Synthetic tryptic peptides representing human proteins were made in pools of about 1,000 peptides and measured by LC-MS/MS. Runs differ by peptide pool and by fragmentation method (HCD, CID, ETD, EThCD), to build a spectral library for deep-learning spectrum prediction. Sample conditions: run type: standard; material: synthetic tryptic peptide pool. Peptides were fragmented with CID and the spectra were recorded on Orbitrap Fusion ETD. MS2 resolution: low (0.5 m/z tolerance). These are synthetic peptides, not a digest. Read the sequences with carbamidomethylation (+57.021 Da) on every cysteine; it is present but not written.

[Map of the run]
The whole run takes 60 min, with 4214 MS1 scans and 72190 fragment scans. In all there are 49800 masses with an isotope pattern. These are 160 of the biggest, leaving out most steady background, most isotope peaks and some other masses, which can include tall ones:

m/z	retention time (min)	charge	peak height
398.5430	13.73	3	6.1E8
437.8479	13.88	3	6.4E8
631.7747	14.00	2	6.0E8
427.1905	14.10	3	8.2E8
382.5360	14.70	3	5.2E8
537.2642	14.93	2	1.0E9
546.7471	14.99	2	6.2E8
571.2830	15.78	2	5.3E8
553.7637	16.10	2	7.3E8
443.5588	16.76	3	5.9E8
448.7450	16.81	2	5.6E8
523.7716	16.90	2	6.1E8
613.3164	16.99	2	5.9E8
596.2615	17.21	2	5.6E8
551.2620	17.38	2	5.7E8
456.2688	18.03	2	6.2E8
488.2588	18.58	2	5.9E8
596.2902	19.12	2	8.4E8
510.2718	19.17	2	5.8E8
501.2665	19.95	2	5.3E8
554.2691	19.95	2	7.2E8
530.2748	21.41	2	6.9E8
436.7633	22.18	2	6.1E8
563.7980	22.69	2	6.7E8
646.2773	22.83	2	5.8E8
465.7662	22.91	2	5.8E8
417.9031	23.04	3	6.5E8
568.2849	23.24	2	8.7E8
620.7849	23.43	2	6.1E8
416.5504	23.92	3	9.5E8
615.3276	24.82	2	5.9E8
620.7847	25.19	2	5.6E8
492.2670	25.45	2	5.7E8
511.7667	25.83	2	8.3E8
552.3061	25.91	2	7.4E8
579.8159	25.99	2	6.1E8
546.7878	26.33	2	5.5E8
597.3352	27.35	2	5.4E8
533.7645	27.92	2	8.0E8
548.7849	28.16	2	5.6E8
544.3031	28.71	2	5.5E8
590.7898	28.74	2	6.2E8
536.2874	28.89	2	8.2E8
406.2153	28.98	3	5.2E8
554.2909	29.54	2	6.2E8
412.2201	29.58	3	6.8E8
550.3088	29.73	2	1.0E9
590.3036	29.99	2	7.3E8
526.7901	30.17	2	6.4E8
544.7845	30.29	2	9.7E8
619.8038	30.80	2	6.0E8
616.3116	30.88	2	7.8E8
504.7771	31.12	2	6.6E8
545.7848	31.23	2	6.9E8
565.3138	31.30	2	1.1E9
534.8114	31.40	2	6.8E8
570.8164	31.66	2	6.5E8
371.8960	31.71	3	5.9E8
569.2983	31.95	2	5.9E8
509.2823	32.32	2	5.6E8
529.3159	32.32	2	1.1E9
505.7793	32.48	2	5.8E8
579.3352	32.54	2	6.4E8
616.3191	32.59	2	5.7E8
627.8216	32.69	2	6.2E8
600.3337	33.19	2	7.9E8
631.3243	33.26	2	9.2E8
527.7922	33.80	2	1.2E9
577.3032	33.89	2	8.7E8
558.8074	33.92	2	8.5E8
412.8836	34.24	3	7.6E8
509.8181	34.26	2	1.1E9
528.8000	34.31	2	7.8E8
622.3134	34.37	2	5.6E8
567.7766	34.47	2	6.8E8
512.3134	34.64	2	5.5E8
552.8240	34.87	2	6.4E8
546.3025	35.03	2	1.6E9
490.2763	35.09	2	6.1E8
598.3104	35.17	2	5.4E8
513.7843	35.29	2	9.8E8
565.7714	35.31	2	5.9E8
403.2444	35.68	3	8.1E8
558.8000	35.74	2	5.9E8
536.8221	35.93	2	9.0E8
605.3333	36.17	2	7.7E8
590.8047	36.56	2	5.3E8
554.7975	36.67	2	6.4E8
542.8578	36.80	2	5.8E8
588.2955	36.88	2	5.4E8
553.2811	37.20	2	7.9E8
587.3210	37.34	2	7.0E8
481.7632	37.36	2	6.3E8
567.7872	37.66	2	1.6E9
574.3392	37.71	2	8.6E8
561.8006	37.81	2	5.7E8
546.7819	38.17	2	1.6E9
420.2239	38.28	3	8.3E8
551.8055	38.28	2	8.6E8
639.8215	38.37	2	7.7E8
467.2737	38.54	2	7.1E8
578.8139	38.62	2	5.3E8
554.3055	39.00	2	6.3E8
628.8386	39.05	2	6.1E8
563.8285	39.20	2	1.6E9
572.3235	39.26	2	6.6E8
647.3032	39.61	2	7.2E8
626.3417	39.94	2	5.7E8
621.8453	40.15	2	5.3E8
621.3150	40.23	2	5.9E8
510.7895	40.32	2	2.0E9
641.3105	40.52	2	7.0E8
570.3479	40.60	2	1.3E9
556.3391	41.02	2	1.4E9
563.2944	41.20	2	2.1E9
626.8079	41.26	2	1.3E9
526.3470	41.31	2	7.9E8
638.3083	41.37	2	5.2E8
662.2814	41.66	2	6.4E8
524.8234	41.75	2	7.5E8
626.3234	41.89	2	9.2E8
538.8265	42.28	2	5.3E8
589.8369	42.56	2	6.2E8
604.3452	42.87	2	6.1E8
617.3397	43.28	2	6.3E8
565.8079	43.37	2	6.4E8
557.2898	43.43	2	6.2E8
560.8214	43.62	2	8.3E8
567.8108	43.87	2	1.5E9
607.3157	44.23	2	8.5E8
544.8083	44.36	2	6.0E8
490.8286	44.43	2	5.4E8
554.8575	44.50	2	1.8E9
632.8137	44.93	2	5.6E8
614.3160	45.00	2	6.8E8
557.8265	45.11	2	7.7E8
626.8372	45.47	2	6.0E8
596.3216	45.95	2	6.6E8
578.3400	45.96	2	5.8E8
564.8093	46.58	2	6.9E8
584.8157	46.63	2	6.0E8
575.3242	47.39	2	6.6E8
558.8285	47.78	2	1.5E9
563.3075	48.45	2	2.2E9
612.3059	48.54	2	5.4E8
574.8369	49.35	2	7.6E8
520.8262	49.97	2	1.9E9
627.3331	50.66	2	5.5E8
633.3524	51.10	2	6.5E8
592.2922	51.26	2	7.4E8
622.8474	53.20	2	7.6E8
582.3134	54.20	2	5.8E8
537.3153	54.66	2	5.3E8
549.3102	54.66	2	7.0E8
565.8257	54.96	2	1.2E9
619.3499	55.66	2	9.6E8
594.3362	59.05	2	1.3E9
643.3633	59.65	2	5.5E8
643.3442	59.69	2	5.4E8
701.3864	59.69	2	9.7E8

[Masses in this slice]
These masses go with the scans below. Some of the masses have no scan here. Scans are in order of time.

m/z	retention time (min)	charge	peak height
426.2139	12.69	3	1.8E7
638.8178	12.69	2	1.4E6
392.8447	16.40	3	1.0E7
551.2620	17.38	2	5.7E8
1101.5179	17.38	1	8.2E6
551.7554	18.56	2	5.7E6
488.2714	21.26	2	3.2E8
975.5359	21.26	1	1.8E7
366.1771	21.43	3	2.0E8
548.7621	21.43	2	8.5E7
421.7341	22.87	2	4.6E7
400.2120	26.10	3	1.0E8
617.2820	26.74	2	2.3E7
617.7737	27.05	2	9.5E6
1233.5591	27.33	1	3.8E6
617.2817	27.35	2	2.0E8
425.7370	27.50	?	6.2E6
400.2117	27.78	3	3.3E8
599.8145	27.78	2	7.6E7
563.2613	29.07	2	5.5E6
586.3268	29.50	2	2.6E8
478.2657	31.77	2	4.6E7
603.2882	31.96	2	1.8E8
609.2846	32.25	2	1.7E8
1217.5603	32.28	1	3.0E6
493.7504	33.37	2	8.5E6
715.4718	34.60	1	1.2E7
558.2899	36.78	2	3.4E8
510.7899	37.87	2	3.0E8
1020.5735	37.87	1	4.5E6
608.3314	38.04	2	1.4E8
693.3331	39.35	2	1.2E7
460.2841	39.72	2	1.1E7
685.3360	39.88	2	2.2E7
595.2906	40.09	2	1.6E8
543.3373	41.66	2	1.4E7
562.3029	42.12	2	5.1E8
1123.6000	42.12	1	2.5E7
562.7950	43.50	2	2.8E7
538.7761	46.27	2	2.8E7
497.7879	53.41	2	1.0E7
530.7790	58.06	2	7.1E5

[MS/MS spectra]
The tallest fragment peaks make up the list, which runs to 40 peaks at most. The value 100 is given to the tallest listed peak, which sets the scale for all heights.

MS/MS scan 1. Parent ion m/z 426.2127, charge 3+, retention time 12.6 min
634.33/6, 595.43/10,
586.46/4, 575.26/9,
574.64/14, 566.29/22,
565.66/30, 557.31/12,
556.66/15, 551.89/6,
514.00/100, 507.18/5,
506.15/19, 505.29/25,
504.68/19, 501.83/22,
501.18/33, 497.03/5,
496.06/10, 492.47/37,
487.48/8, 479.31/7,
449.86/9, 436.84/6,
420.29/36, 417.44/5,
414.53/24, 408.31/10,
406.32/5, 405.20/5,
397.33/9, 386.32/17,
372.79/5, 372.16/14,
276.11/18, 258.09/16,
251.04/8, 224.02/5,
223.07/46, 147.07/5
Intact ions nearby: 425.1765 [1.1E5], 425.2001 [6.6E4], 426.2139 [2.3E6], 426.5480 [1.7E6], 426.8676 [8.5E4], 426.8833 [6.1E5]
Explained peaks: 147.07 y1 | 223.07 a2 | 251.04 b2 | 258.09 y2-H2O or b6^3 | 276.11 y2 | 386.32 b6^2 | 397.33 y9^3 | 405.20 y3 | 420.29 precursor-H2O^3 | 436.84 b7^2 | 449.86 y7^2 | 492.47 b8-H2O^2 | 501.18 b8^2 | 514.00 y8^2 | 565.66 b9^2 | 586.46 y9-H2O^2 | 595.43 y9^2 | 634.33 b5
Suggested sequence: SYQRVHTEEK
Reliability: high

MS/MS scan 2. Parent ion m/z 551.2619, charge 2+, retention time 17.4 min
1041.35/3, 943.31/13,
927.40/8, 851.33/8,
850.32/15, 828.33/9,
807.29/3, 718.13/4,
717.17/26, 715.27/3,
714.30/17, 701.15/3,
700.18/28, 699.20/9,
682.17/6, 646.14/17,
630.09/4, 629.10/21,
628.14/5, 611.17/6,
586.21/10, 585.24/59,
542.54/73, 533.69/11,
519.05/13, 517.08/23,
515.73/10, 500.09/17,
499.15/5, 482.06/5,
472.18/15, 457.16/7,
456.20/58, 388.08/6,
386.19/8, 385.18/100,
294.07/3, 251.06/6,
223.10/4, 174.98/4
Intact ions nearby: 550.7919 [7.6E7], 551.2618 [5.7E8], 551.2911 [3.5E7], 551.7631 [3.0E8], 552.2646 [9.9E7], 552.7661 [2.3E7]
Explained peaks: 174.98 y1 | 385.18 y3 | 386.19 y3 isotope | 388.08 b4 | 456.20 y4 | 457.16 y4 isotope | 472.18 y8^2 | 499.15 b5-H2O | 500.09 b5-NH3 | 515.73 y9^2 | 517.08 b5 | 542.54 precursor-H2O^2 | 585.24 y5 | 586.21 y5 isotope | 628.14 b6-H2O | 629.10 b6-NH3 | 630.09 b6-NH3 isotope | 646.14 b6 | 699.20 b7-H2O | 700.18 b7-NH3 | 701.15 b7-NH3 isotope | 714.30 y6 | 715.27 y6 isotope | 717.17 b7 | 718.13 b7 isotope | 828.33 y7 | 927.40 b9 | 943.31 y8
Suggested sequence: ASDNEEAPLR
Reliability: high

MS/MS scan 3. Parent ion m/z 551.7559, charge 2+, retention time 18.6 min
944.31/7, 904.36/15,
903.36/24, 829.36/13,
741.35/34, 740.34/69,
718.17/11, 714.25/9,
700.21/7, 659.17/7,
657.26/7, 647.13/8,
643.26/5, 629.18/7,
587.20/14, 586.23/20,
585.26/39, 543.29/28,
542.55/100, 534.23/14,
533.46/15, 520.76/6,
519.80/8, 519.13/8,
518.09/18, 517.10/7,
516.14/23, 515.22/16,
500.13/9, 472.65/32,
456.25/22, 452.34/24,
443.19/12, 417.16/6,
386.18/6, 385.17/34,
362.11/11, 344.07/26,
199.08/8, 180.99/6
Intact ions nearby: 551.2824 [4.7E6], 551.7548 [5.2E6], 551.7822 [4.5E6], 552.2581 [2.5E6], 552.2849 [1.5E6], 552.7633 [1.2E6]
Compared with scan 2, this peptide measures about 0.99 Da heavier. Recurring here: that scan's y3, y4, y5, y6, y8^2 and y9^2.
Explained peaks: 385.17 y3 | 386.18 y3 isotope | 456.25 y4 | 472.65 y8^2 | 500.13 b5-H2O | 516.14 y9^2 | 518.09 b5 | 519.13 b5 isotope | 542.55 precursor-H2O^2 | 585.26 y5 | 586.23 y5 isotope | 629.18 b6-H2O | 647.13 b6 | 700.21 b7-H2O | 714.25 y6 | 718.17 b7 | 829.36 y7 | 944.31 y8
Suggested sequence: ASDN[+0.9840]EEAPLR
Reliability: high

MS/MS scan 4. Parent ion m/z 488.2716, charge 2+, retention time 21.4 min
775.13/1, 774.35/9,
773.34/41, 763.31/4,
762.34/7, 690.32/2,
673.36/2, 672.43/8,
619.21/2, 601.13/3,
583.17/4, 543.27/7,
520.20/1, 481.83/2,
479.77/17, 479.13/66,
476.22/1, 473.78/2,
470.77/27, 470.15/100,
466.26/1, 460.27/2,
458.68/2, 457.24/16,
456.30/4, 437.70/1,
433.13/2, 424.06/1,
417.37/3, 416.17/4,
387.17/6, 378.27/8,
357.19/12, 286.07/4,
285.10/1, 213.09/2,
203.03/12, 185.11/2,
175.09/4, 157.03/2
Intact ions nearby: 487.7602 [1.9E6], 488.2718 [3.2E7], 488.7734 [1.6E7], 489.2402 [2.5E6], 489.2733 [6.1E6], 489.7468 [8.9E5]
Explained peaks: 175.09 a2 | 185.11 b2-H2O | 203.03 b2 | 286.07 b3-H2O | 357.19 y3 | 378.27 y7-H2O^2 | 387.17 y7^2 | 433.13 b4 | 456.30 y4 | 479.13 precursor-H2O^2 | 520.20 b5 | 543.27 y5 | 601.13 b6-H2O | 619.21 b6 | 672.43 y6 | 673.36 y6 isotope | 773.34 y7 | 774.35 y7 isotope
Suggested sequence: TTTESVPLK
Reliability: high

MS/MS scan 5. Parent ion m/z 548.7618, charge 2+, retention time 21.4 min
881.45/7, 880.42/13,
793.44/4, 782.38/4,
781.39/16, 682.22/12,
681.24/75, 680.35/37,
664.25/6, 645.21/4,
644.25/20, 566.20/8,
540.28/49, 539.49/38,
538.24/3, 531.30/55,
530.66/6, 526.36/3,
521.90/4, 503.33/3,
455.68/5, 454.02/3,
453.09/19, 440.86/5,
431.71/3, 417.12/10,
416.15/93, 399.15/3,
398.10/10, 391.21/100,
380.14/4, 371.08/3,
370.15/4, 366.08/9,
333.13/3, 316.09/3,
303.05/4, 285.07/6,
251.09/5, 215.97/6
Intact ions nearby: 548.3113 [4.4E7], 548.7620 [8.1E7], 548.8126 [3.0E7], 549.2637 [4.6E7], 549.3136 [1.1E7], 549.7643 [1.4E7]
Explained peaks: 316.09 b2 | 391.21 y7^2 | 398.10 y4-H2O | 416.15 y4 | 417.12 y4 isotope | 453.09 b3 | 454.02 b3 isotope | 455.68 y8^2 | 531.30 y5 | 538.24 a4 | 539.49 precursor-H2O^2 | 566.20 b4 | 644.25 y6 | 645.21 y6 isotope | 664.25 b5-NH3 | 681.24 b5 | 682.22 b5 isotope | 781.39 y7 | 782.38 y7 isotope
Suggested sequence: WEHIDPSGR
Reliability: high

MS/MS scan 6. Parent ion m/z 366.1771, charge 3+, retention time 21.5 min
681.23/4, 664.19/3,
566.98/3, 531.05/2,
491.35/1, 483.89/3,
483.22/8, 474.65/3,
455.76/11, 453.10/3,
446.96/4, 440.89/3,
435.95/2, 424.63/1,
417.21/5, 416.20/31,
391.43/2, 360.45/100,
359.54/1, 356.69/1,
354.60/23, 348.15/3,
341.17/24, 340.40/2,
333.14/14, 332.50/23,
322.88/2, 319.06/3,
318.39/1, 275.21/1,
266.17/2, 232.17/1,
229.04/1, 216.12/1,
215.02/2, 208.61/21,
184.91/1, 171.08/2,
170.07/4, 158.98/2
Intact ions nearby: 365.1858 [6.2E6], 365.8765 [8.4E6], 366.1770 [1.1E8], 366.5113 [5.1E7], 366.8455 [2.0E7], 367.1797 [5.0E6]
Same neutral mass as scan 5, at another charge and at about the same time. The peaks in common include that scan's b3, b5, y4 and y8^2.
Explained peaks: 208.61 y4^2 | 319.06 y3 | 332.50 b5-H2O^2 or b5-NH3^2 | 341.17 b5^2 | 360.45 precursor-H2O^3 | 416.20 y4 | 417.21 y4 isotope | 453.10 b3 | 455.76 y8^2 | 681.23 b5
Suggested sequence: WEHIDPSGR
Reliability: high

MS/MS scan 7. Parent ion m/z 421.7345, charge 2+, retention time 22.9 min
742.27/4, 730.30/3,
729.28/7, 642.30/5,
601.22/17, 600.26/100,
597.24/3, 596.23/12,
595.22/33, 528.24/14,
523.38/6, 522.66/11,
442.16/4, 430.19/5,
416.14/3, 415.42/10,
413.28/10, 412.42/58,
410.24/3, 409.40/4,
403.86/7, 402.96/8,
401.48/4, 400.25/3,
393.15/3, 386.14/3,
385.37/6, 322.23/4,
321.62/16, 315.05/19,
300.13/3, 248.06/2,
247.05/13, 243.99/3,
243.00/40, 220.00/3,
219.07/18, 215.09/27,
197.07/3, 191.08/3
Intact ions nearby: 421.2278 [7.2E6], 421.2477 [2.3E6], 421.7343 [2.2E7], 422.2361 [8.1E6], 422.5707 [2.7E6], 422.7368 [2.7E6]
Explained peaks: 215.09 a2 | 243.00 b2 | 300.13 b3 | 315.05 y3 | 412.42 precursor-H2O^2 | 430.19 y4 | 528.24 b5 | 600.26 y6 | 601.22 y6 isotope | 729.28 y7 | 730.30 y7 isotope
Suggested sequence: LEGIDPAK
Reliability: high

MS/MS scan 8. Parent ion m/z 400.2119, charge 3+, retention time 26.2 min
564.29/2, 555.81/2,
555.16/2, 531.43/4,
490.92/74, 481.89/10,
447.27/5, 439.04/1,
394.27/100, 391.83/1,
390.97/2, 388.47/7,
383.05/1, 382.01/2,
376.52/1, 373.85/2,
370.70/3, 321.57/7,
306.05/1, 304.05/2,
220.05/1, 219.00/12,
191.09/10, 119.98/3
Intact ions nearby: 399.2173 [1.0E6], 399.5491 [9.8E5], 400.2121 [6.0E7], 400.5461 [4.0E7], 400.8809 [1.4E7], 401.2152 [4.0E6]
Explained peaks: 119.98 imm(F) | 191.09 a2 | 219.00 b2 | 394.27 precursor-H2O^3 | 447.27 y7^2 | 481.89 y8-H2O^2 | 490.92 y8^2 | 531.43 y4
Suggested sequence: AFSFKSNLER
Reliability: high

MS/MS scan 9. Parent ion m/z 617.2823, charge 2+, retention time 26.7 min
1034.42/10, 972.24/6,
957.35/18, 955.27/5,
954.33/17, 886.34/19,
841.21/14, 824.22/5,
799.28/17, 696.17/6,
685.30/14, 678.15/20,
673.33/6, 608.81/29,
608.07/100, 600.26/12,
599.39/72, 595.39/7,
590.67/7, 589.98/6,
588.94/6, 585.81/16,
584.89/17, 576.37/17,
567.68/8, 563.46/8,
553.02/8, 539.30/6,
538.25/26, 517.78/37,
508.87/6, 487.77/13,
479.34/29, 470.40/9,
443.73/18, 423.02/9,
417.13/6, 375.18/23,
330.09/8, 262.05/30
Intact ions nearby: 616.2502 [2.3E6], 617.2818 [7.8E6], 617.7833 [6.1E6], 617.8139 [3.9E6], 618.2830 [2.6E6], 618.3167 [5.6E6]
Explained peaks: 262.05 y2 | 330.09 b3-H2O | 375.18 y3 | 417.13 b4-H2O | 443.73 y7^2 | 470.40 y8-H2O^2 | 479.34 y8^2 | 538.25 y4 | 539.30 y4 isotope | 553.02 y9^2 | 608.07 precursor-H2O^2 | 678.15 b6-H2O | 685.30 y5 | 696.17 b6 | 799.28 y6 | 841.21 b7-H2O | 886.34 y7 | 954.33 b8-H2O | 957.35 y8 | 972.24 b8
Suggested sequence: EFASNM[+15.9949]YLSR
Reliability: high

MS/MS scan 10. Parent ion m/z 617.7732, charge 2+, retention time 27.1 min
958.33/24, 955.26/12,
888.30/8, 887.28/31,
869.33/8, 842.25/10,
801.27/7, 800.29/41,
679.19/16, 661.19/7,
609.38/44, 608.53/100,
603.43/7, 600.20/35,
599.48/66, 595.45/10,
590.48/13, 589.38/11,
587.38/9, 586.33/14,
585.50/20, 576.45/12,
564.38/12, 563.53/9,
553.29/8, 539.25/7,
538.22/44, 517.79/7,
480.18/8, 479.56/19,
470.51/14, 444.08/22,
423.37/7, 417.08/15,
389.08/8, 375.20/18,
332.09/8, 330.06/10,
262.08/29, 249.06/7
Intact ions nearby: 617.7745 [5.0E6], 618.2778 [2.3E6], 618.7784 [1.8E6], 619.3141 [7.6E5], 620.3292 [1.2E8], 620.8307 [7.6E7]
Compared with scan 9, the neutral mass is about 0.98 Da heavier. Recurring here: that scan's y2, y3, y4, y7^2, y8^2 and y9^2.
Explained peaks: 249.06 a2 | 262.08 y2 | 330.06 b3-H2O | 375.20 y3 | 417.08 b4-H2O | 444.08 y7^2 | 479.56 y8^2 | 538.22 y4 | 539.25 y4 isotope | 553.29 y9^2 | 608.53 precursor-H2O^2 | 679.19 b6-H2O | 800.29 y6 | 801.27 y6 isotope | 842.25 b7-H2O | 869.33 y7-H2O | 887.28 y7 | 888.30 y7 isotope | 955.26 b8-H2O | 958.33 y8
Suggested sequence: EFASN[+0.9840]M[+15.9949]YLSR
Reliability: high

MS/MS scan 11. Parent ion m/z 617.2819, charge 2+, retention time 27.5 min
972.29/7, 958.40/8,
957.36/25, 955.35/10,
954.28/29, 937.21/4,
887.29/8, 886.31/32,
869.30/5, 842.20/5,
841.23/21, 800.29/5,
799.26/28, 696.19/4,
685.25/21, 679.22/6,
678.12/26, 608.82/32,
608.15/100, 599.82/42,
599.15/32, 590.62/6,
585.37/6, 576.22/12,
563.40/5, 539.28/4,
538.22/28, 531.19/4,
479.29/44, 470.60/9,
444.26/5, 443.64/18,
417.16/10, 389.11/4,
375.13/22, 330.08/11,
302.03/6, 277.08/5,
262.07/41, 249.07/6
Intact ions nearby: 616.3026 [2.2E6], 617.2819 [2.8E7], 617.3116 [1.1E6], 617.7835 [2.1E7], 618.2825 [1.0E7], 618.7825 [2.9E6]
Same precursor as scan 9. Recurring here: scan 9's y3, y4, y5, y6, y7, y7^2, y8 and y8^2.
Explained peaks: 249.07 a2 | 262.07 y2 | 277.08 b2 | 330.08 b3-H2O | 375.13 y3 | 417.16 b4-H2O | 443.64 y7^2 | 479.29 y8^2 | 531.19 b5-H2O | 538.22 y4 | 539.28 y4 isotope | 608.15 precursor-H2O^2 | 678.12 b6-H2O | 685.25 y5 | 696.19 b6 | 799.26 y6 | 800.29 y6 isotope | 841.23 b7-H2O | 869.30 y7-NH3 | 886.31 y7 | 887.29 y7 isotope | 954.28 b8-H2O | 957.36 y8 | 958.40 y8 isotope | 972.29 b8
Suggested sequence: EFASNM[+15.9949]YLSR
Reliability: high

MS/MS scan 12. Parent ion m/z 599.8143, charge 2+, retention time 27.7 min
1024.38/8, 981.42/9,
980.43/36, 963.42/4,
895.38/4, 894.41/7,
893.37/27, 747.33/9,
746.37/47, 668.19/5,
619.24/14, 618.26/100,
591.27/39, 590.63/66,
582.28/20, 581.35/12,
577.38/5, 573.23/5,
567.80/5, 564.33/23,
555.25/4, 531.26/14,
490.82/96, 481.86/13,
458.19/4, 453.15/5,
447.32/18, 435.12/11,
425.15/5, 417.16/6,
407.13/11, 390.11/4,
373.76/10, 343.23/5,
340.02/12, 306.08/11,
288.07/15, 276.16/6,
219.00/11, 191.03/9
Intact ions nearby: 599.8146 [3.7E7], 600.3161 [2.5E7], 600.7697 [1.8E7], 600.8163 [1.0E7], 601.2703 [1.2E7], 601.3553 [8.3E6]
The same neutral mass as scan 8, in a different charge state, but 2 min later. Recurring here: that scan's b2, y4, y7^2 and y8^2.
Explained peaks: 191.03 a2 | 219.00 b2 | 288.07 b3-H2O | 306.08 b3 | 373.76 y6^2 | 417.16 y3 | 425.15 a4 | 435.12 b4-H2O | 447.32 y7^2 | 453.15 b4 | 481.86 y8-H2O^2 | 490.82 y8^2 | 531.26 y4 | 555.25 y9-H2O^2 | 564.33 y9^2 or b5-NH3 | 581.35 b5 | 590.63 precursor-H2O^2 | 618.26 y5 | 619.24 y5 isotope | 668.19 b6 | 746.37 y6 | 747.33 y6 isotope | 893.37 y7 | 894.41 y7 isotope | 895.38 b8 | 963.42 y8-NH3 | 980.43 y8 | 981.42 y8 isotope | 1024.38 b9
Suggested sequence: AFSFKSNLER
Reliability: high

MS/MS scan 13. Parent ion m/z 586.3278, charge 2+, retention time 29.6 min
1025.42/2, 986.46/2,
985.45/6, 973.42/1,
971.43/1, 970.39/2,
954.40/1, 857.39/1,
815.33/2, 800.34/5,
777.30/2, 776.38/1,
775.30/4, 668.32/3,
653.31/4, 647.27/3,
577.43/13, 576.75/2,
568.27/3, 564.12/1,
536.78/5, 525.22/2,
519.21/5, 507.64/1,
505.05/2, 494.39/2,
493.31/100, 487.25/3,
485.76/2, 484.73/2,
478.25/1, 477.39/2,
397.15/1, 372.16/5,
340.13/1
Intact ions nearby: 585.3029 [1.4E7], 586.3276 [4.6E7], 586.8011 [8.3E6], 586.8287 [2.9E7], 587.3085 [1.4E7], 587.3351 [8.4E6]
Explained peaks: 372.16 y3 | 493.31 y8^2 | 519.21 y4 | 525.22 b5 | 536.78 y9^2 | 577.43 precursor-H2O^2 | 647.27 y5 | 653.31 b6 | 775.30 y6 | 776.38 y6 isotope | 800.34 b7 | 985.45 y8 | 986.46 y8 isotope | 1025.42 b9
Suggested sequence: VSPLQQFPQK
Reliability: high

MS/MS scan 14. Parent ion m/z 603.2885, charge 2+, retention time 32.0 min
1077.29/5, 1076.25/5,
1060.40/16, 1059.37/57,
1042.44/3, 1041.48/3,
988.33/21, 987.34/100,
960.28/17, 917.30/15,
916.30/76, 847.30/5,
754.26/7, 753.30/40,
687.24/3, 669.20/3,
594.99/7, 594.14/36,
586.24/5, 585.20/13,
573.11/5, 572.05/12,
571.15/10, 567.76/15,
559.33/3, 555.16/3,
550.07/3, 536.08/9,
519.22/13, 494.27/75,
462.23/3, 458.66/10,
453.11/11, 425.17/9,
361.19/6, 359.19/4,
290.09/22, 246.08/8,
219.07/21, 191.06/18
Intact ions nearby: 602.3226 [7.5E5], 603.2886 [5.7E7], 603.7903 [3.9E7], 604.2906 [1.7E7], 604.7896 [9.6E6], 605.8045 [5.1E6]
Explained peaks: 191.06 a2 | 219.07 b2 | 246.08 y2 | 290.09 b3 | 359.19 y3 | 425.17 a4 | 453.11 b4 | 458.66 y7^2 | 494.27 y8^2 | 519.22 y4 | 567.76 y9^2 | 594.14 precursor-H2O^2 | 669.20 b6-H2O | 687.24 b6 | 753.30 y6 | 754.26 y6 isotope | 847.30 b7 | 916.30 y7 | 917.30 y7 isotope | 960.28 b8 | 987.34 y8 | 988.33 y8 isotope | 1041.48 b9-H2O | 1059.37 b9 | 1060.40 b9 isotope
Suggested sequence: AFAYM[+15.9949]SCLVK
Reliability: high

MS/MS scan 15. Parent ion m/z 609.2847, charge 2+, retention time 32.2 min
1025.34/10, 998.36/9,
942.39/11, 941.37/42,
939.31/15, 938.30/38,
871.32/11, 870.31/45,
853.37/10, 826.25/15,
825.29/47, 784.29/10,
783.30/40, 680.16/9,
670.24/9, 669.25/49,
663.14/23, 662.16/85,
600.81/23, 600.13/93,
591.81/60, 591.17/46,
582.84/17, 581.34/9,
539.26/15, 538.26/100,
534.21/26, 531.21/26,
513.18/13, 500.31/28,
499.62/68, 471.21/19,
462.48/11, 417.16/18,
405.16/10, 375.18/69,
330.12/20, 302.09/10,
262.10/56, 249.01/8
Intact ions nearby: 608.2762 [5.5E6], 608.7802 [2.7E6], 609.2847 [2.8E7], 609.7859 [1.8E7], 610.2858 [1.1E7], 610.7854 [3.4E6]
Compared with scan 11, the neutral mass is about 15.99 Da lighter. Recurring here: scan 11's y2, y3 and y4. Shifted by that mass: scan 11's b6 to 680.16, y5 to 669.25, y6 to 783.30, y7 to 870.31, y8 to 941.37.
Explained peaks: 249.01 a2 | 262.10 y2 | 330.12 b3-H2O | 375.18 y3 | 417.16 b4-H2O | 471.21 y8^2 | 531.21 b5-H2O | 538.26 y4 | 539.26 y4 isotope | 600.13 precursor-H2O^2 | 662.16 b6-H2O | 669.25 y5 | 670.24 y5 isotope | 680.16 b6 | 783.30 y6 | 784.29 y6 isotope | 825.29 b7-H2O | 853.37 y7-NH3 | 870.31 y7 | 871.32 y7 isotope | 938.30 b8-H2O | 941.37 y8 | 942.39 y8 isotope | 1025.34 b9-H2O
Suggested sequence: EFASNMYLSR
Reliability: high

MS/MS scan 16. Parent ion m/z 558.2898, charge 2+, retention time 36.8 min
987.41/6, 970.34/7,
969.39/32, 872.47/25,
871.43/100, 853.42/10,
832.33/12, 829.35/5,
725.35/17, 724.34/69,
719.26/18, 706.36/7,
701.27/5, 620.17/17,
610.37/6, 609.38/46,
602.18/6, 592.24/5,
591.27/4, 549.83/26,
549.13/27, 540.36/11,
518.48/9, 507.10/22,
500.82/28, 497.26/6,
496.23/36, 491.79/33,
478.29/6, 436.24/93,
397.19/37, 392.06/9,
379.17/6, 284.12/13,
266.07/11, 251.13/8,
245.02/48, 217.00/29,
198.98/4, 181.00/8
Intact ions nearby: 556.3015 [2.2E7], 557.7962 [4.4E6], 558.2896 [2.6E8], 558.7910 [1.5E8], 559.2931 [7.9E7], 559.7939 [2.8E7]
Explained peaks: 217.00 a2 | 245.02 b2 | 266.07 y2-H2O | 284.12 y2 | 379.17 y3-H2O | 392.06 b3 | 397.19 y3 | 436.24 y7^2 | 478.29 y4-H2O | 496.23 y4 | 497.26 y4 isotope | 500.82 y8^2 | 507.10 b4 | 549.13 precursor-H2O^2 | 591.27 y5-H2O | 602.18 b5-H2O | 609.38 y5 | 610.37 y5 isotope | 620.17 b5 | 701.27 b6-H2O | 706.36 y6-H2O | 719.26 b6 | 724.34 y6 | 725.35 y6 isotope | 832.33 b7 | 853.42 y7-H2O | 871.43 y7 | 872.47 y7 isotope | 969.39 b8 | 970.34 b8 isotope
Suggested sequence: DEFDLVLHK
Reliability: high

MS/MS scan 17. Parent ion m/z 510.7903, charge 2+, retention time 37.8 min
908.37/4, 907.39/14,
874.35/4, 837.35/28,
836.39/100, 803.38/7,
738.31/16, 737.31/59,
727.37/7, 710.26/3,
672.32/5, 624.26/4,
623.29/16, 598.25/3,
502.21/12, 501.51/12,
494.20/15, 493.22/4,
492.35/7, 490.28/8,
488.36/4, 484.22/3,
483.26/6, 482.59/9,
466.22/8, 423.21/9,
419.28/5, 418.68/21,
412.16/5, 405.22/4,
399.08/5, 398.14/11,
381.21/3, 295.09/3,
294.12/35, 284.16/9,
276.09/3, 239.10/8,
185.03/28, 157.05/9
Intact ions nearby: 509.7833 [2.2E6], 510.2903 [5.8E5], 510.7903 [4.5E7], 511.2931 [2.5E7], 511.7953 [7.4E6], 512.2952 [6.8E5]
Explained peaks: 157.05 a2 | 185.03 b2 | 276.09 y2-H2O | 284.16 b3 | 294.12 y2 | 381.21 b4-NH3 | 398.14 b4 | 405.22 y3-H2O | 418.68 y7^2 | 423.21 y3 | 483.26 a5 | 494.20 b5-NH3 | 501.51 precursor-H2O^2 | 598.25 b6 | 623.29 y5 | 624.26 y5 isotope | 710.26 b7-NH3 | 727.37 b7 | 737.31 y6 | 738.31 y6 isotope | 836.39 y7 | 837.35 y7 isotope | 874.35 b8 | 907.39 y8 | 908.37 y8 isotope
Suggested sequence: LAVNISEFK
Reliability: high

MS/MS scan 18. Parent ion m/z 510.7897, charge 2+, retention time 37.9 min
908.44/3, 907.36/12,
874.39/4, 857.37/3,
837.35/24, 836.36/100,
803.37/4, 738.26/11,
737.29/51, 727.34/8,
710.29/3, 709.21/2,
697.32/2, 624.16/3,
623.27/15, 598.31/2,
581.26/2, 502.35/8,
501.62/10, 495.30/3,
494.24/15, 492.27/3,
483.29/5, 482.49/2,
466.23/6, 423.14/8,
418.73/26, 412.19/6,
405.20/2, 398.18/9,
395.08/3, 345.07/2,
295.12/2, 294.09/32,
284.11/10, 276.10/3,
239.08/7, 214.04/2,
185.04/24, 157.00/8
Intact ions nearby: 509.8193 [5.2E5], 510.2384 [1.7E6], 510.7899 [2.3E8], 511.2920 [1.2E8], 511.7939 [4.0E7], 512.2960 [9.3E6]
Same precursor as scan 17 and at about the same time. Shared peaks include scan 17's b8, y2, y3, y5, y6, y7, y7^2 and y8.
Explained peaks: 157.00 a2 | 185.04 b2 | 276.10 y2-H2O | 284.11 b3 | 294.09 y2 | 398.18 b4 | 405.20 y3-H2O | 418.73 y7^2 | 423.14 y3 | 483.29 a5 | 492.27 y4-H2O | 494.24 b5-NH3 | 495.30 b5-NH3 isotope | 501.62 precursor-H2O^2 | 581.26 b6-NH3 | 598.31 b6 | 623.27 y5 | 624.16 y5 isotope | 710.29 b7-NH3 | 727.34 b7 | 737.29 y6 | 738.26 y6 isotope | 836.36 y7 | 837.35 y7 isotope | 857.37 b8-NH3 | 874.39 b8 | 907.36 y8 | 908.44 y8 isotope
Suggested sequence: LAVNISEFK
Reliability: high

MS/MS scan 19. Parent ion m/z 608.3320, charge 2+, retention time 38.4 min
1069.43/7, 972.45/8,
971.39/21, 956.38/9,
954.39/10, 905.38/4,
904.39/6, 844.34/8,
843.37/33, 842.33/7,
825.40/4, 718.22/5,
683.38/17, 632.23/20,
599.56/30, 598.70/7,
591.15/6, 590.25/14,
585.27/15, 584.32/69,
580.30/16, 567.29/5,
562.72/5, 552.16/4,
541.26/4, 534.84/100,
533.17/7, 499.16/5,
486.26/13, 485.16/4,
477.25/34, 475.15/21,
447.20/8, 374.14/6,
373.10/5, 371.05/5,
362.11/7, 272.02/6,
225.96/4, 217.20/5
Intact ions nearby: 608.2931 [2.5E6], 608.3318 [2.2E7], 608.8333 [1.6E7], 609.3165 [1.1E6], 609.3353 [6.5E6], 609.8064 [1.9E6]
Explained peaks: 217.20 a2 | 373.10 b3 | 374.14 y3 | 486.26 y8^2 | 533.17 b4 | 534.84 y9^2 | 567.29 y5-NH3 | 584.32 y5 | 585.27 y5 isotope | 599.56 precursor-H2O^2 | 632.23 b5 | 683.38 y6 | 842.33 b7 | 843.37 y7 | 844.34 y7 isotope | 954.39 y8-NH3 | 956.38 b8 | 971.39 y8 | 972.45 y8 isotope | 1069.43 b9
Suggested sequence: FPQCVPINLK
Reliability: high

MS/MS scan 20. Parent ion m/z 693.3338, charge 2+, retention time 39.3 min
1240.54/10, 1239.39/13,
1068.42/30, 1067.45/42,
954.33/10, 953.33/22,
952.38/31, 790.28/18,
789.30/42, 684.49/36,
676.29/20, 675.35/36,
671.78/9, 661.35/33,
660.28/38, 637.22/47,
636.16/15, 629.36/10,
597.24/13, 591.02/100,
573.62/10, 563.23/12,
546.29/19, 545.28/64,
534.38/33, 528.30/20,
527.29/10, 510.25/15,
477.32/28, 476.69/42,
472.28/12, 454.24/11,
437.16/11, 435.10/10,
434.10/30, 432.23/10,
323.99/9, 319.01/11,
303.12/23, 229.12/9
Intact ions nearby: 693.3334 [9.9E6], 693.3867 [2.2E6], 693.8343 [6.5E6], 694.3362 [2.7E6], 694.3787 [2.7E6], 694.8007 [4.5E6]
Explained peaks: 303.12 y2 | 319.01 b2 | 432.23 y3 | 434.10 b3 | 435.10 b3 isotope | 476.69 y7^2 | 527.29 y4-H2O | 528.30 y4-NH3 | 534.38 y8^2 | 545.28 y4 | 546.29 y4 isotope | 591.02 y9^2 | 597.24 b4 | 660.28 y5 | 684.49 precursor-H2O^2 | 789.30 y6 | 790.28 y6 isotope | 952.38 y7 | 953.33 y7 isotope | 954.33 b7 | 1067.45 y8 | 1068.42 y8 isotope | 1239.39 b9 | 1240.54 b9 isotope
Suggested sequence: [+42.0106]-YLDYEDLERK
Reliability: fairly high

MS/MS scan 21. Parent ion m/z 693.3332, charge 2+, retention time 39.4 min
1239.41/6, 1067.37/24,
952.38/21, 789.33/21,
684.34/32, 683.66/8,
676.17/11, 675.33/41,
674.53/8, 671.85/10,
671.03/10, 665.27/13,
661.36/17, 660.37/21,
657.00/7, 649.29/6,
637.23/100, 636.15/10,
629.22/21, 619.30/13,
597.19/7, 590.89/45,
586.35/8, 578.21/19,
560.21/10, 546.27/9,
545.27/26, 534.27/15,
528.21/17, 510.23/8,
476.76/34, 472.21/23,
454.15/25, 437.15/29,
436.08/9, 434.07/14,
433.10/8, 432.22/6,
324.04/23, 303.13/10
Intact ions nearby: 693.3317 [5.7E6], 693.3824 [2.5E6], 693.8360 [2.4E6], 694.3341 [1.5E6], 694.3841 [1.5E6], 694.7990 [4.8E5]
The same precursor as scan 20 and at about the same time. Shared peaks include that scan's y4, y5, y6, y7, y7^2, y8, y8^2 and y9^2.
Explained peaks: 303.13 y2 | 432.22 y3 | 434.07 b3 | 476.76 y7^2 | 528.21 y4-NH3 | 534.27 y8^2 | 545.27 y4 | 546.27 y4 isotope | 590.89 y9^2 | 597.19 b4 | 660.37 y5 | 684.34 precursor-H2O^2 | 789.33 y6 | 952.38 y7 | 1067.37 y8 | 1239.41 b9
Suggested sequence: [+42.0106]-YLDYEDLERK
Reliability: fairly high

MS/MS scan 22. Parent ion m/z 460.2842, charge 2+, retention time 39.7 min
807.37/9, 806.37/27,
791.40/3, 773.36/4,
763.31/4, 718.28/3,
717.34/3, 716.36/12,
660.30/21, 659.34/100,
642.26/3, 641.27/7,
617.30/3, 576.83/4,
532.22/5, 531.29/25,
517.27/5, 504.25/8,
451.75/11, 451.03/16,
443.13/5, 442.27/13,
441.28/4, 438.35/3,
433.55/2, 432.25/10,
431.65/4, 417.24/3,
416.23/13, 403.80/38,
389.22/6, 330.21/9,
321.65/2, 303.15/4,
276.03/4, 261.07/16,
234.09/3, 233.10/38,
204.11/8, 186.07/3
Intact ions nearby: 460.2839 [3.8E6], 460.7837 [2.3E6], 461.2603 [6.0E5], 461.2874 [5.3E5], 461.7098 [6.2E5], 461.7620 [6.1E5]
Explained peaks: 186.07 y2-H2O | 204.11 y2 | 233.10 a2 | 261.07 b2 | 303.15 y3 | 330.21 y6^2 | 389.22 b3 | 403.80 y7^2 | 416.23 y4 | 417.24 y4 isotope | 451.03 precursor-H2O^2 | 504.25 b4 | 531.29 y5 | 532.22 y5 isotope | 617.30 b5 | 641.27 y6-H2O | 659.34 y6 | 660.30 y6 isotope | 716.36 b6 | 717.34 b6 isotope | 773.36 b7 | 806.37 y7 | 807.37 y7 isotope
Suggested sequence: IFKDLVGK
Reliability: high

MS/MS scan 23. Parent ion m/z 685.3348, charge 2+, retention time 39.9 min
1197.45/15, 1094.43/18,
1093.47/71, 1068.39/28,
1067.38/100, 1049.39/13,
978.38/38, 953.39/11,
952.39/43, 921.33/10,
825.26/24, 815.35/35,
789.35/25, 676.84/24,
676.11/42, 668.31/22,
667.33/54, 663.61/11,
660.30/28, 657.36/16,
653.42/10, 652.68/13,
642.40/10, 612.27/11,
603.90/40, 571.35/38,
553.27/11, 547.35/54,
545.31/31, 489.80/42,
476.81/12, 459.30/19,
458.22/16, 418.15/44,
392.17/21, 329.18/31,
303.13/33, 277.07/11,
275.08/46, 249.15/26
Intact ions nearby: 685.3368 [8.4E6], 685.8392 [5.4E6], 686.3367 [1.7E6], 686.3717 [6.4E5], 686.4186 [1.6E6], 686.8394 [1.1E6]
Explained peaks: none made
Suggested sequence: no peptide assigned

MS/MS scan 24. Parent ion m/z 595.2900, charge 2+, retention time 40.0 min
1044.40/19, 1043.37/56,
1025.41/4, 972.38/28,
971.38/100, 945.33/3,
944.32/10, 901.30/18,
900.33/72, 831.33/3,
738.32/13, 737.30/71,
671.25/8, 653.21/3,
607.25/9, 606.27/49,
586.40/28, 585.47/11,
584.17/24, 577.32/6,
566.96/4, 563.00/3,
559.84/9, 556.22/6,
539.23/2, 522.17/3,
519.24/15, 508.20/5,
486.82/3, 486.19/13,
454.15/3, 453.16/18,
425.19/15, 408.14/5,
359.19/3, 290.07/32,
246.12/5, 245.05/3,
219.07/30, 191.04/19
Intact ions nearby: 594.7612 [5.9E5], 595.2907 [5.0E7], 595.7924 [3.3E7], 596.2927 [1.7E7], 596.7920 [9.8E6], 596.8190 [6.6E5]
Against scan 14, the neutral mass is about 16.00 Da lighter. Recurring here: scan 14's b2, b3, b4, y2, y3 and y4. Moved by the same mass: scan 14's b6 to 671.25, b7 to 831.33, b8 to 944.32, b9 to 1043.37, y6 to 737.30.
Explained peaks: 191.04 a2 | 219.07 b2 | 246.12 y2 | 290.07 b3 | 359.19 y3 | 425.19 a4 | 453.16 b4 | 454.15 b4 isotope | 486.19 y8^2 | 519.24 y4 | 556.22 a5 | 559.84 y9^2 | 584.17 b5 | 586.40 precursor-H2O^2 | 606.27 y5 | 607.25 y5 isotope | 653.21 b6-H2O | 671.25 b6 | 737.30 y6 | 738.32 y6 isotope | 831.33 b7 | 900.33 y7 | 901.30 y7 isotope | 944.32 b8 | 945.33 b8 isotope | 971.38 y8 | 972.38 y8 isotope | 1025.41 b9-H2O | 1043.37 b9 | 1044.40 b9 isotope
Suggested sequence: AFAYMSCLVK
Reliability: high

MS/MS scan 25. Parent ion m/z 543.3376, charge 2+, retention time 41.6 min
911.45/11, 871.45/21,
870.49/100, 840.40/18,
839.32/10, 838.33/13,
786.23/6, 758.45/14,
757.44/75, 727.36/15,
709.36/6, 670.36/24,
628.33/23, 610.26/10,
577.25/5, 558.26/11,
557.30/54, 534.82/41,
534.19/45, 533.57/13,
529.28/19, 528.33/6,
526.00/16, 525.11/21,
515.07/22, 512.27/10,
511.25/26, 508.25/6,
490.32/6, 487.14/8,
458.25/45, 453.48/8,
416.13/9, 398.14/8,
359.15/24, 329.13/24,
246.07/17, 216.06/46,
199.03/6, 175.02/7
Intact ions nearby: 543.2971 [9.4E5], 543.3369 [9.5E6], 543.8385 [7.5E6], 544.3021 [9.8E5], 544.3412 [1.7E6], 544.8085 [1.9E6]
Explained peaks: 175.02 y1 | 199.03 b2-NH3 | 216.06 b2 | 246.07 y2 | 329.13 b3 | 359.15 y3 | 398.14 b4-H2O | 416.13 b4 | 458.25 y4 | 511.25 b5-H2O | 512.27 b5-H2O isotope | 529.28 b5 | 534.19 precursor-H2O^2 | 557.30 y5 | 558.26 y5 isotope | 610.26 b6-H2O | 628.33 b6 | 670.36 y6 | 709.36 b7-H2O | 727.36 b7 | 757.44 y7 | 758.45 y7 isotope | 840.40 b8 | 870.49 y8 | 871.45 y8 isotope | 911.45 b9
Suggested sequence: SQLSLVVIAR
Reliability: high

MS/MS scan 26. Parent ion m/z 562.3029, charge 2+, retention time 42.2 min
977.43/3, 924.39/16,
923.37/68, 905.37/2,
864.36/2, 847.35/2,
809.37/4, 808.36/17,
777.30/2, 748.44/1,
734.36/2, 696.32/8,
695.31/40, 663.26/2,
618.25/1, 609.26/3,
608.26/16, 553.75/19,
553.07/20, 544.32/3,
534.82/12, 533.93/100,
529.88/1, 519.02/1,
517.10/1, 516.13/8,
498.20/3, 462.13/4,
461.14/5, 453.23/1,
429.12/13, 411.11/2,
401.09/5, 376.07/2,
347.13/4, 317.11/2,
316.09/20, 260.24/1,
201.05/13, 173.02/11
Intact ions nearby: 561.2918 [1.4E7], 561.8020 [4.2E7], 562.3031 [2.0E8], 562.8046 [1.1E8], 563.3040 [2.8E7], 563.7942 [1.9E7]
Explained peaks: 173.02 a2 | 201.05 b2 | 316.09 b3 | 347.13 y3 | 401.09 a4 | 411.11 b4-H2O | 429.12 b4 | 461.14 y4 | 498.20 b5-H2O | 516.13 b5 | 517.10 b5 isotope | 553.07 precursor-H2O^2 | 608.26 y5 | 609.26 y5 isotope | 663.26 b6 | 695.31 y6 | 696.32 y6 isotope | 777.30 b7 | 808.36 y7 | 809.37 y7 isotope | 847.35 b8-NH3 | 864.36 b8 | 905.37 y8-H2O | 923.37 y8 | 924.39 y8 isotope | 977.43 b9
Suggested sequence: SLDLSFNSLK
Reliability: high

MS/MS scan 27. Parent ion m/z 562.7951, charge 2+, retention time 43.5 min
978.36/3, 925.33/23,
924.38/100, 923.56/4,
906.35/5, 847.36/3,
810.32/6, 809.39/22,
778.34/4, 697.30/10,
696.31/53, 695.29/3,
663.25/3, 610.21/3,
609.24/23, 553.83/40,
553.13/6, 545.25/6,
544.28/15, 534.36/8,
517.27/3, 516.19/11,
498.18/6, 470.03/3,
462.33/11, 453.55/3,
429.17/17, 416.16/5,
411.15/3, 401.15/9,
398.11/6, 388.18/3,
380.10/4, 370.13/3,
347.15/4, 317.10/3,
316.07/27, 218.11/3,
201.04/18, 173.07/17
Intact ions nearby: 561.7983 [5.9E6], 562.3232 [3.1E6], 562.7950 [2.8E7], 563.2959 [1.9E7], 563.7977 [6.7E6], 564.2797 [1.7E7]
Compared with scan 26, this peptide measures about 0.98 Da heavier. The peaks in common include scan 26's b2, b3, b4, b5, b6 and y3.
Explained peaks: 173.07 a2 | 201.04 b2 | 316.07 b3 | 347.15 y3 | 401.15 a4 | 411.15 b4-H2O | 429.17 b4 | 462.33 y4 | 498.18 b5-H2O | 516.19 b5 | 517.27 b5 isotope | 553.83 precursor-H2O^2 | 609.24 y5 | 610.21 y5 isotope | 663.25 b6 | 696.31 y6 | 697.30 y6 isotope | 778.34 b7 | 809.39 y7 | 810.32 y7 isotope | 847.36 b8-H2O | 906.35 y8-H2O | 924.38 y8 | 925.33 y8 isotope | 978.36 b9
Suggested sequence: SLDLSFN[+0.9840]SLK
Reliability: high

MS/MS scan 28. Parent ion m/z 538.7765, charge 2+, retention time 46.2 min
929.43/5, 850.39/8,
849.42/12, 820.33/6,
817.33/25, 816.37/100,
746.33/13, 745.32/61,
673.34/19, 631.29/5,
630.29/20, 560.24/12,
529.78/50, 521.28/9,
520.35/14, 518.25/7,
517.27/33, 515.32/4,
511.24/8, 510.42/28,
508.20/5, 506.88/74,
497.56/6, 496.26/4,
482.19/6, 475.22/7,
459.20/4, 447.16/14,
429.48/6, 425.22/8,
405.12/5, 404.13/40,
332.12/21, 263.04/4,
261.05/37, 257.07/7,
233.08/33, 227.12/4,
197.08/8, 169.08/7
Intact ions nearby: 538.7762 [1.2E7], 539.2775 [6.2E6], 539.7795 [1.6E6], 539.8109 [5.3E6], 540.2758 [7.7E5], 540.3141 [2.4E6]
Explained peaks: 233.08 a2 | 257.07 y2 | 261.05 b2 | 332.12 b3 | 404.13 y3 | 405.12 y3 isotope | 447.16 b4 | 517.27 y4 | 518.25 y4 isotope | 529.78 precursor-H2O^2 | 560.24 b5 | 630.29 y5 | 631.29 y5 isotope | 673.34 b6 | 745.32 y6 | 746.33 y6 isotope | 816.37 y7 | 817.33 y7 isotope | 820.33 b7 | 929.43 y8
Suggested sequence: M[+15.9949]LADLLFTH
Reliability: high

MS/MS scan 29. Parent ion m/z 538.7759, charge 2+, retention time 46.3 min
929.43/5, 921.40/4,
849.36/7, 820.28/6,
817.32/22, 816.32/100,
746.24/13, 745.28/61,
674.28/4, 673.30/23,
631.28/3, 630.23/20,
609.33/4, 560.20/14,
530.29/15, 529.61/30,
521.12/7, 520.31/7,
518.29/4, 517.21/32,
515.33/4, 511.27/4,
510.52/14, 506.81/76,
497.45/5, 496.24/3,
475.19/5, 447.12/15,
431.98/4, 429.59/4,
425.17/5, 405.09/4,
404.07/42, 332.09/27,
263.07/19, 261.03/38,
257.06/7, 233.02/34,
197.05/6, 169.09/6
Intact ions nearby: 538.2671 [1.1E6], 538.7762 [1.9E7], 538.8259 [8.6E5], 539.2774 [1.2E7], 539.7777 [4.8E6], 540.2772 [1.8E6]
The same precursor as scan 28 and at about the same time. The peaks in common include that scan's b7, y2, y3, y4, y5, y6, y7 and y8.
Explained peaks: 233.02 a2 | 257.06 y2 | 261.03 b2 | 332.09 b3 | 404.07 y3 | 405.09 y3 isotope | 447.12 b4 | 517.21 y4 | 518.29 y4 isotope | 529.61 precursor-H2O^2 | 560.20 b5 | 630.23 y5 | 631.28 y5 isotope | 673.30 b6 | 674.28 b6 isotope | 745.28 y6 | 746.24 y6 isotope | 816.32 y7 | 817.32 y7 isotope | 820.28 b7 | 921.40 b8 | 929.43 y8
Suggested sequence: M[+15.9949]LADLLFTH
Reliability: high

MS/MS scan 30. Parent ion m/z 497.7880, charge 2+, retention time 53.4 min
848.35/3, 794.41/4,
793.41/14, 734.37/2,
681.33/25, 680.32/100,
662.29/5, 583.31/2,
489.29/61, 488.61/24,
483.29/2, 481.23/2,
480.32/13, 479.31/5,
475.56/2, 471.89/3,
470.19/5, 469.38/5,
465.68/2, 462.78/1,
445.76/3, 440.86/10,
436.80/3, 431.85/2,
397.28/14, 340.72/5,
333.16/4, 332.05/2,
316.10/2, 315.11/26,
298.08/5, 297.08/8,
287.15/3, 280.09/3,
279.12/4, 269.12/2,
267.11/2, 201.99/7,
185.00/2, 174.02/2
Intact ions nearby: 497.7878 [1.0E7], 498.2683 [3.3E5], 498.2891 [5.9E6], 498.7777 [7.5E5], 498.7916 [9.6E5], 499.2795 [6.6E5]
Explained peaks: 174.02 a2 | 185.00 b2-NH3 | 201.99 b2 | 287.15 a3 | 297.08 b3-H2O | 315.11 b3 | 333.16 y3 | 340.72 y6^2 | 397.28 y7^2 | 440.86 y8^2 | 488.61 precursor-H2O^2 | 583.31 y5 | 680.32 y6 | 681.33 y6 isotope | 793.41 y7 | 794.41 y7 isotope | 848.35 b8
Suggested sequence: NSLPLHSVK
Reliability: high

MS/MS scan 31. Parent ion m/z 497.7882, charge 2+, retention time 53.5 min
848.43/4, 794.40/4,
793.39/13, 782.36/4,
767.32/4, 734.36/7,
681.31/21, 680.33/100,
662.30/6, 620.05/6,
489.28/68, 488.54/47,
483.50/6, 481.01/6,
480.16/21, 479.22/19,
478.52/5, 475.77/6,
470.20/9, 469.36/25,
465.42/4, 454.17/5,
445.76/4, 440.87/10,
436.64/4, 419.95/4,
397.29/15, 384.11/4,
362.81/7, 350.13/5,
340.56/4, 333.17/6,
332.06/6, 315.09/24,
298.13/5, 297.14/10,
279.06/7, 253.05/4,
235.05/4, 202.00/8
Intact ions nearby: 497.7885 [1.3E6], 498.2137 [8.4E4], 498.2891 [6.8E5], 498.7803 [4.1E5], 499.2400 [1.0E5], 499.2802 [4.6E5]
Same precursor as scan 30 and at about the same time. Shared peaks include that scan's b2, b3, b8, y3, y6, y7, y7^2 and y8^2.
Explained peaks: 202.00 b2 | 297.14 b3-H2O | 315.09 b3 | 333.17 y3 | 384.11 a4 | 397.29 y7^2 | 440.87 y8^2 | 470.20 y4 | 488.54 precursor-H2O^2 | 680.33 y6 | 681.31 y6 isotope | 793.39 y7 | 794.40 y7 isotope | 848.43 b8
Suggested sequence: NSLPLHSVK
Reliability: high

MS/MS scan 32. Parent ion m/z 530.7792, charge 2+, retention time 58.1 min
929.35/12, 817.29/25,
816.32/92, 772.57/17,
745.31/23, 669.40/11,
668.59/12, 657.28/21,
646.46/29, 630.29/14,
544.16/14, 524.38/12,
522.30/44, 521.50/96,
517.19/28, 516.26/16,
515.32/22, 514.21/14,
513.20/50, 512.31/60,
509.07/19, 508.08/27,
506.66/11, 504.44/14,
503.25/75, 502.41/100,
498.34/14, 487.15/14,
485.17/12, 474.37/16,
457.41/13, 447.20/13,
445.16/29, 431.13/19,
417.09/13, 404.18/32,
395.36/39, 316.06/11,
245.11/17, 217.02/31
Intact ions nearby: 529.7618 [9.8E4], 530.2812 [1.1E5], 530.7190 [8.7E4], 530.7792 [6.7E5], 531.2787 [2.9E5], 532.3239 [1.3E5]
Against scan 29, the neutral mass is about 15.99 Da lighter. Shared peaks include scan 29's y3, y4, y5, y6, y7 and y8. Moved by the same mass: scan 29's b2 to 245.11, b3 to 316.06, b4 to 431.13, b5 to 544.16, b6 to 657.28.
Explained peaks: 217.02 a2 | 245.11 b2 | 316.06 b3 | 404.18 y3 | 431.13 b4 | 517.19 y4 | 521.50 precursor-H2O^2 | 544.16 b5 | 630.29 y5 | 657.28 b6 | 745.31 y6 | 816.32 y7 | 817.29 y7 isotope | 929.35 y8
Suggested sequence: MLADLLFTH
Reliability: high

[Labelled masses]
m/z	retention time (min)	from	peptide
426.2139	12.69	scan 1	SYQRVHTEEK
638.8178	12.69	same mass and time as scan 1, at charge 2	SYQRVHTEEK
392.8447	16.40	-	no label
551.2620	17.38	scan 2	ASDNEEAPLR
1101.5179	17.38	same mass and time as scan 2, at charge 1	ASDNEEAPLR
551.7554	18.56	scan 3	ASDN[+0.9840]EEAPLR
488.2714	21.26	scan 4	TTTESVPLK
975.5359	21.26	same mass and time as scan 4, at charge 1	TTTESVPLK
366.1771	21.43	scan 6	WEHIDPSGR
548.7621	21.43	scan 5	WEHIDPSGR
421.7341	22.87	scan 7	LEGIDPAK
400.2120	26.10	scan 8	AFSFKSNLER
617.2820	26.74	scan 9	EFASNM[+15.9949]YLSR
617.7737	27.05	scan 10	EFASN[+0.9840]M[+15.9949]YLSR
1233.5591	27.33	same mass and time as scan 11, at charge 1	EFASNM[+15.9949]YLSR
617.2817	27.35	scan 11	EFASNM[+15.9949]YLSR
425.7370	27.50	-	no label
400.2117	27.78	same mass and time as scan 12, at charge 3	AFSFKSNLER
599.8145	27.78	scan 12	AFSFKSNLER
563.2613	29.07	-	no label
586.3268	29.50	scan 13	VSPLQQFPQK
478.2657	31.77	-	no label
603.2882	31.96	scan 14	AFAYM[+15.9949]SCLVK
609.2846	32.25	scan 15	EFASNMYLSR
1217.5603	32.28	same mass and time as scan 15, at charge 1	EFASNMYLSR
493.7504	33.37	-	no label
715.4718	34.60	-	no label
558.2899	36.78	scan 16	DEFDLVLHK
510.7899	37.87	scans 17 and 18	LAVNISEFK
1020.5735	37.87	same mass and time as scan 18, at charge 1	LAVNISEFK
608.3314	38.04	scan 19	FPQCVPINLK
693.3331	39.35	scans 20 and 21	[+42.0106]-YLDYEDLERK
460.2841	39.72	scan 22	IFKDLVGK
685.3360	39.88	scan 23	no label
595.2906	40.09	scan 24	AFAYMSCLVK
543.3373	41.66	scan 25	SQLSLVVIAR
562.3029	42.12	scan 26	SLDLSFNSLK
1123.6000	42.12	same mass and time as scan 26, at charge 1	SLDLSFNSLK
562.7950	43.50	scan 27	SLDLSFN[+0.9840]SLK
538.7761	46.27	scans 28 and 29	M[+15.9949]LADLLFTH
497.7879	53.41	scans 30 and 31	NSLPLHSVK
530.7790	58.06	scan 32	MLADLLFTH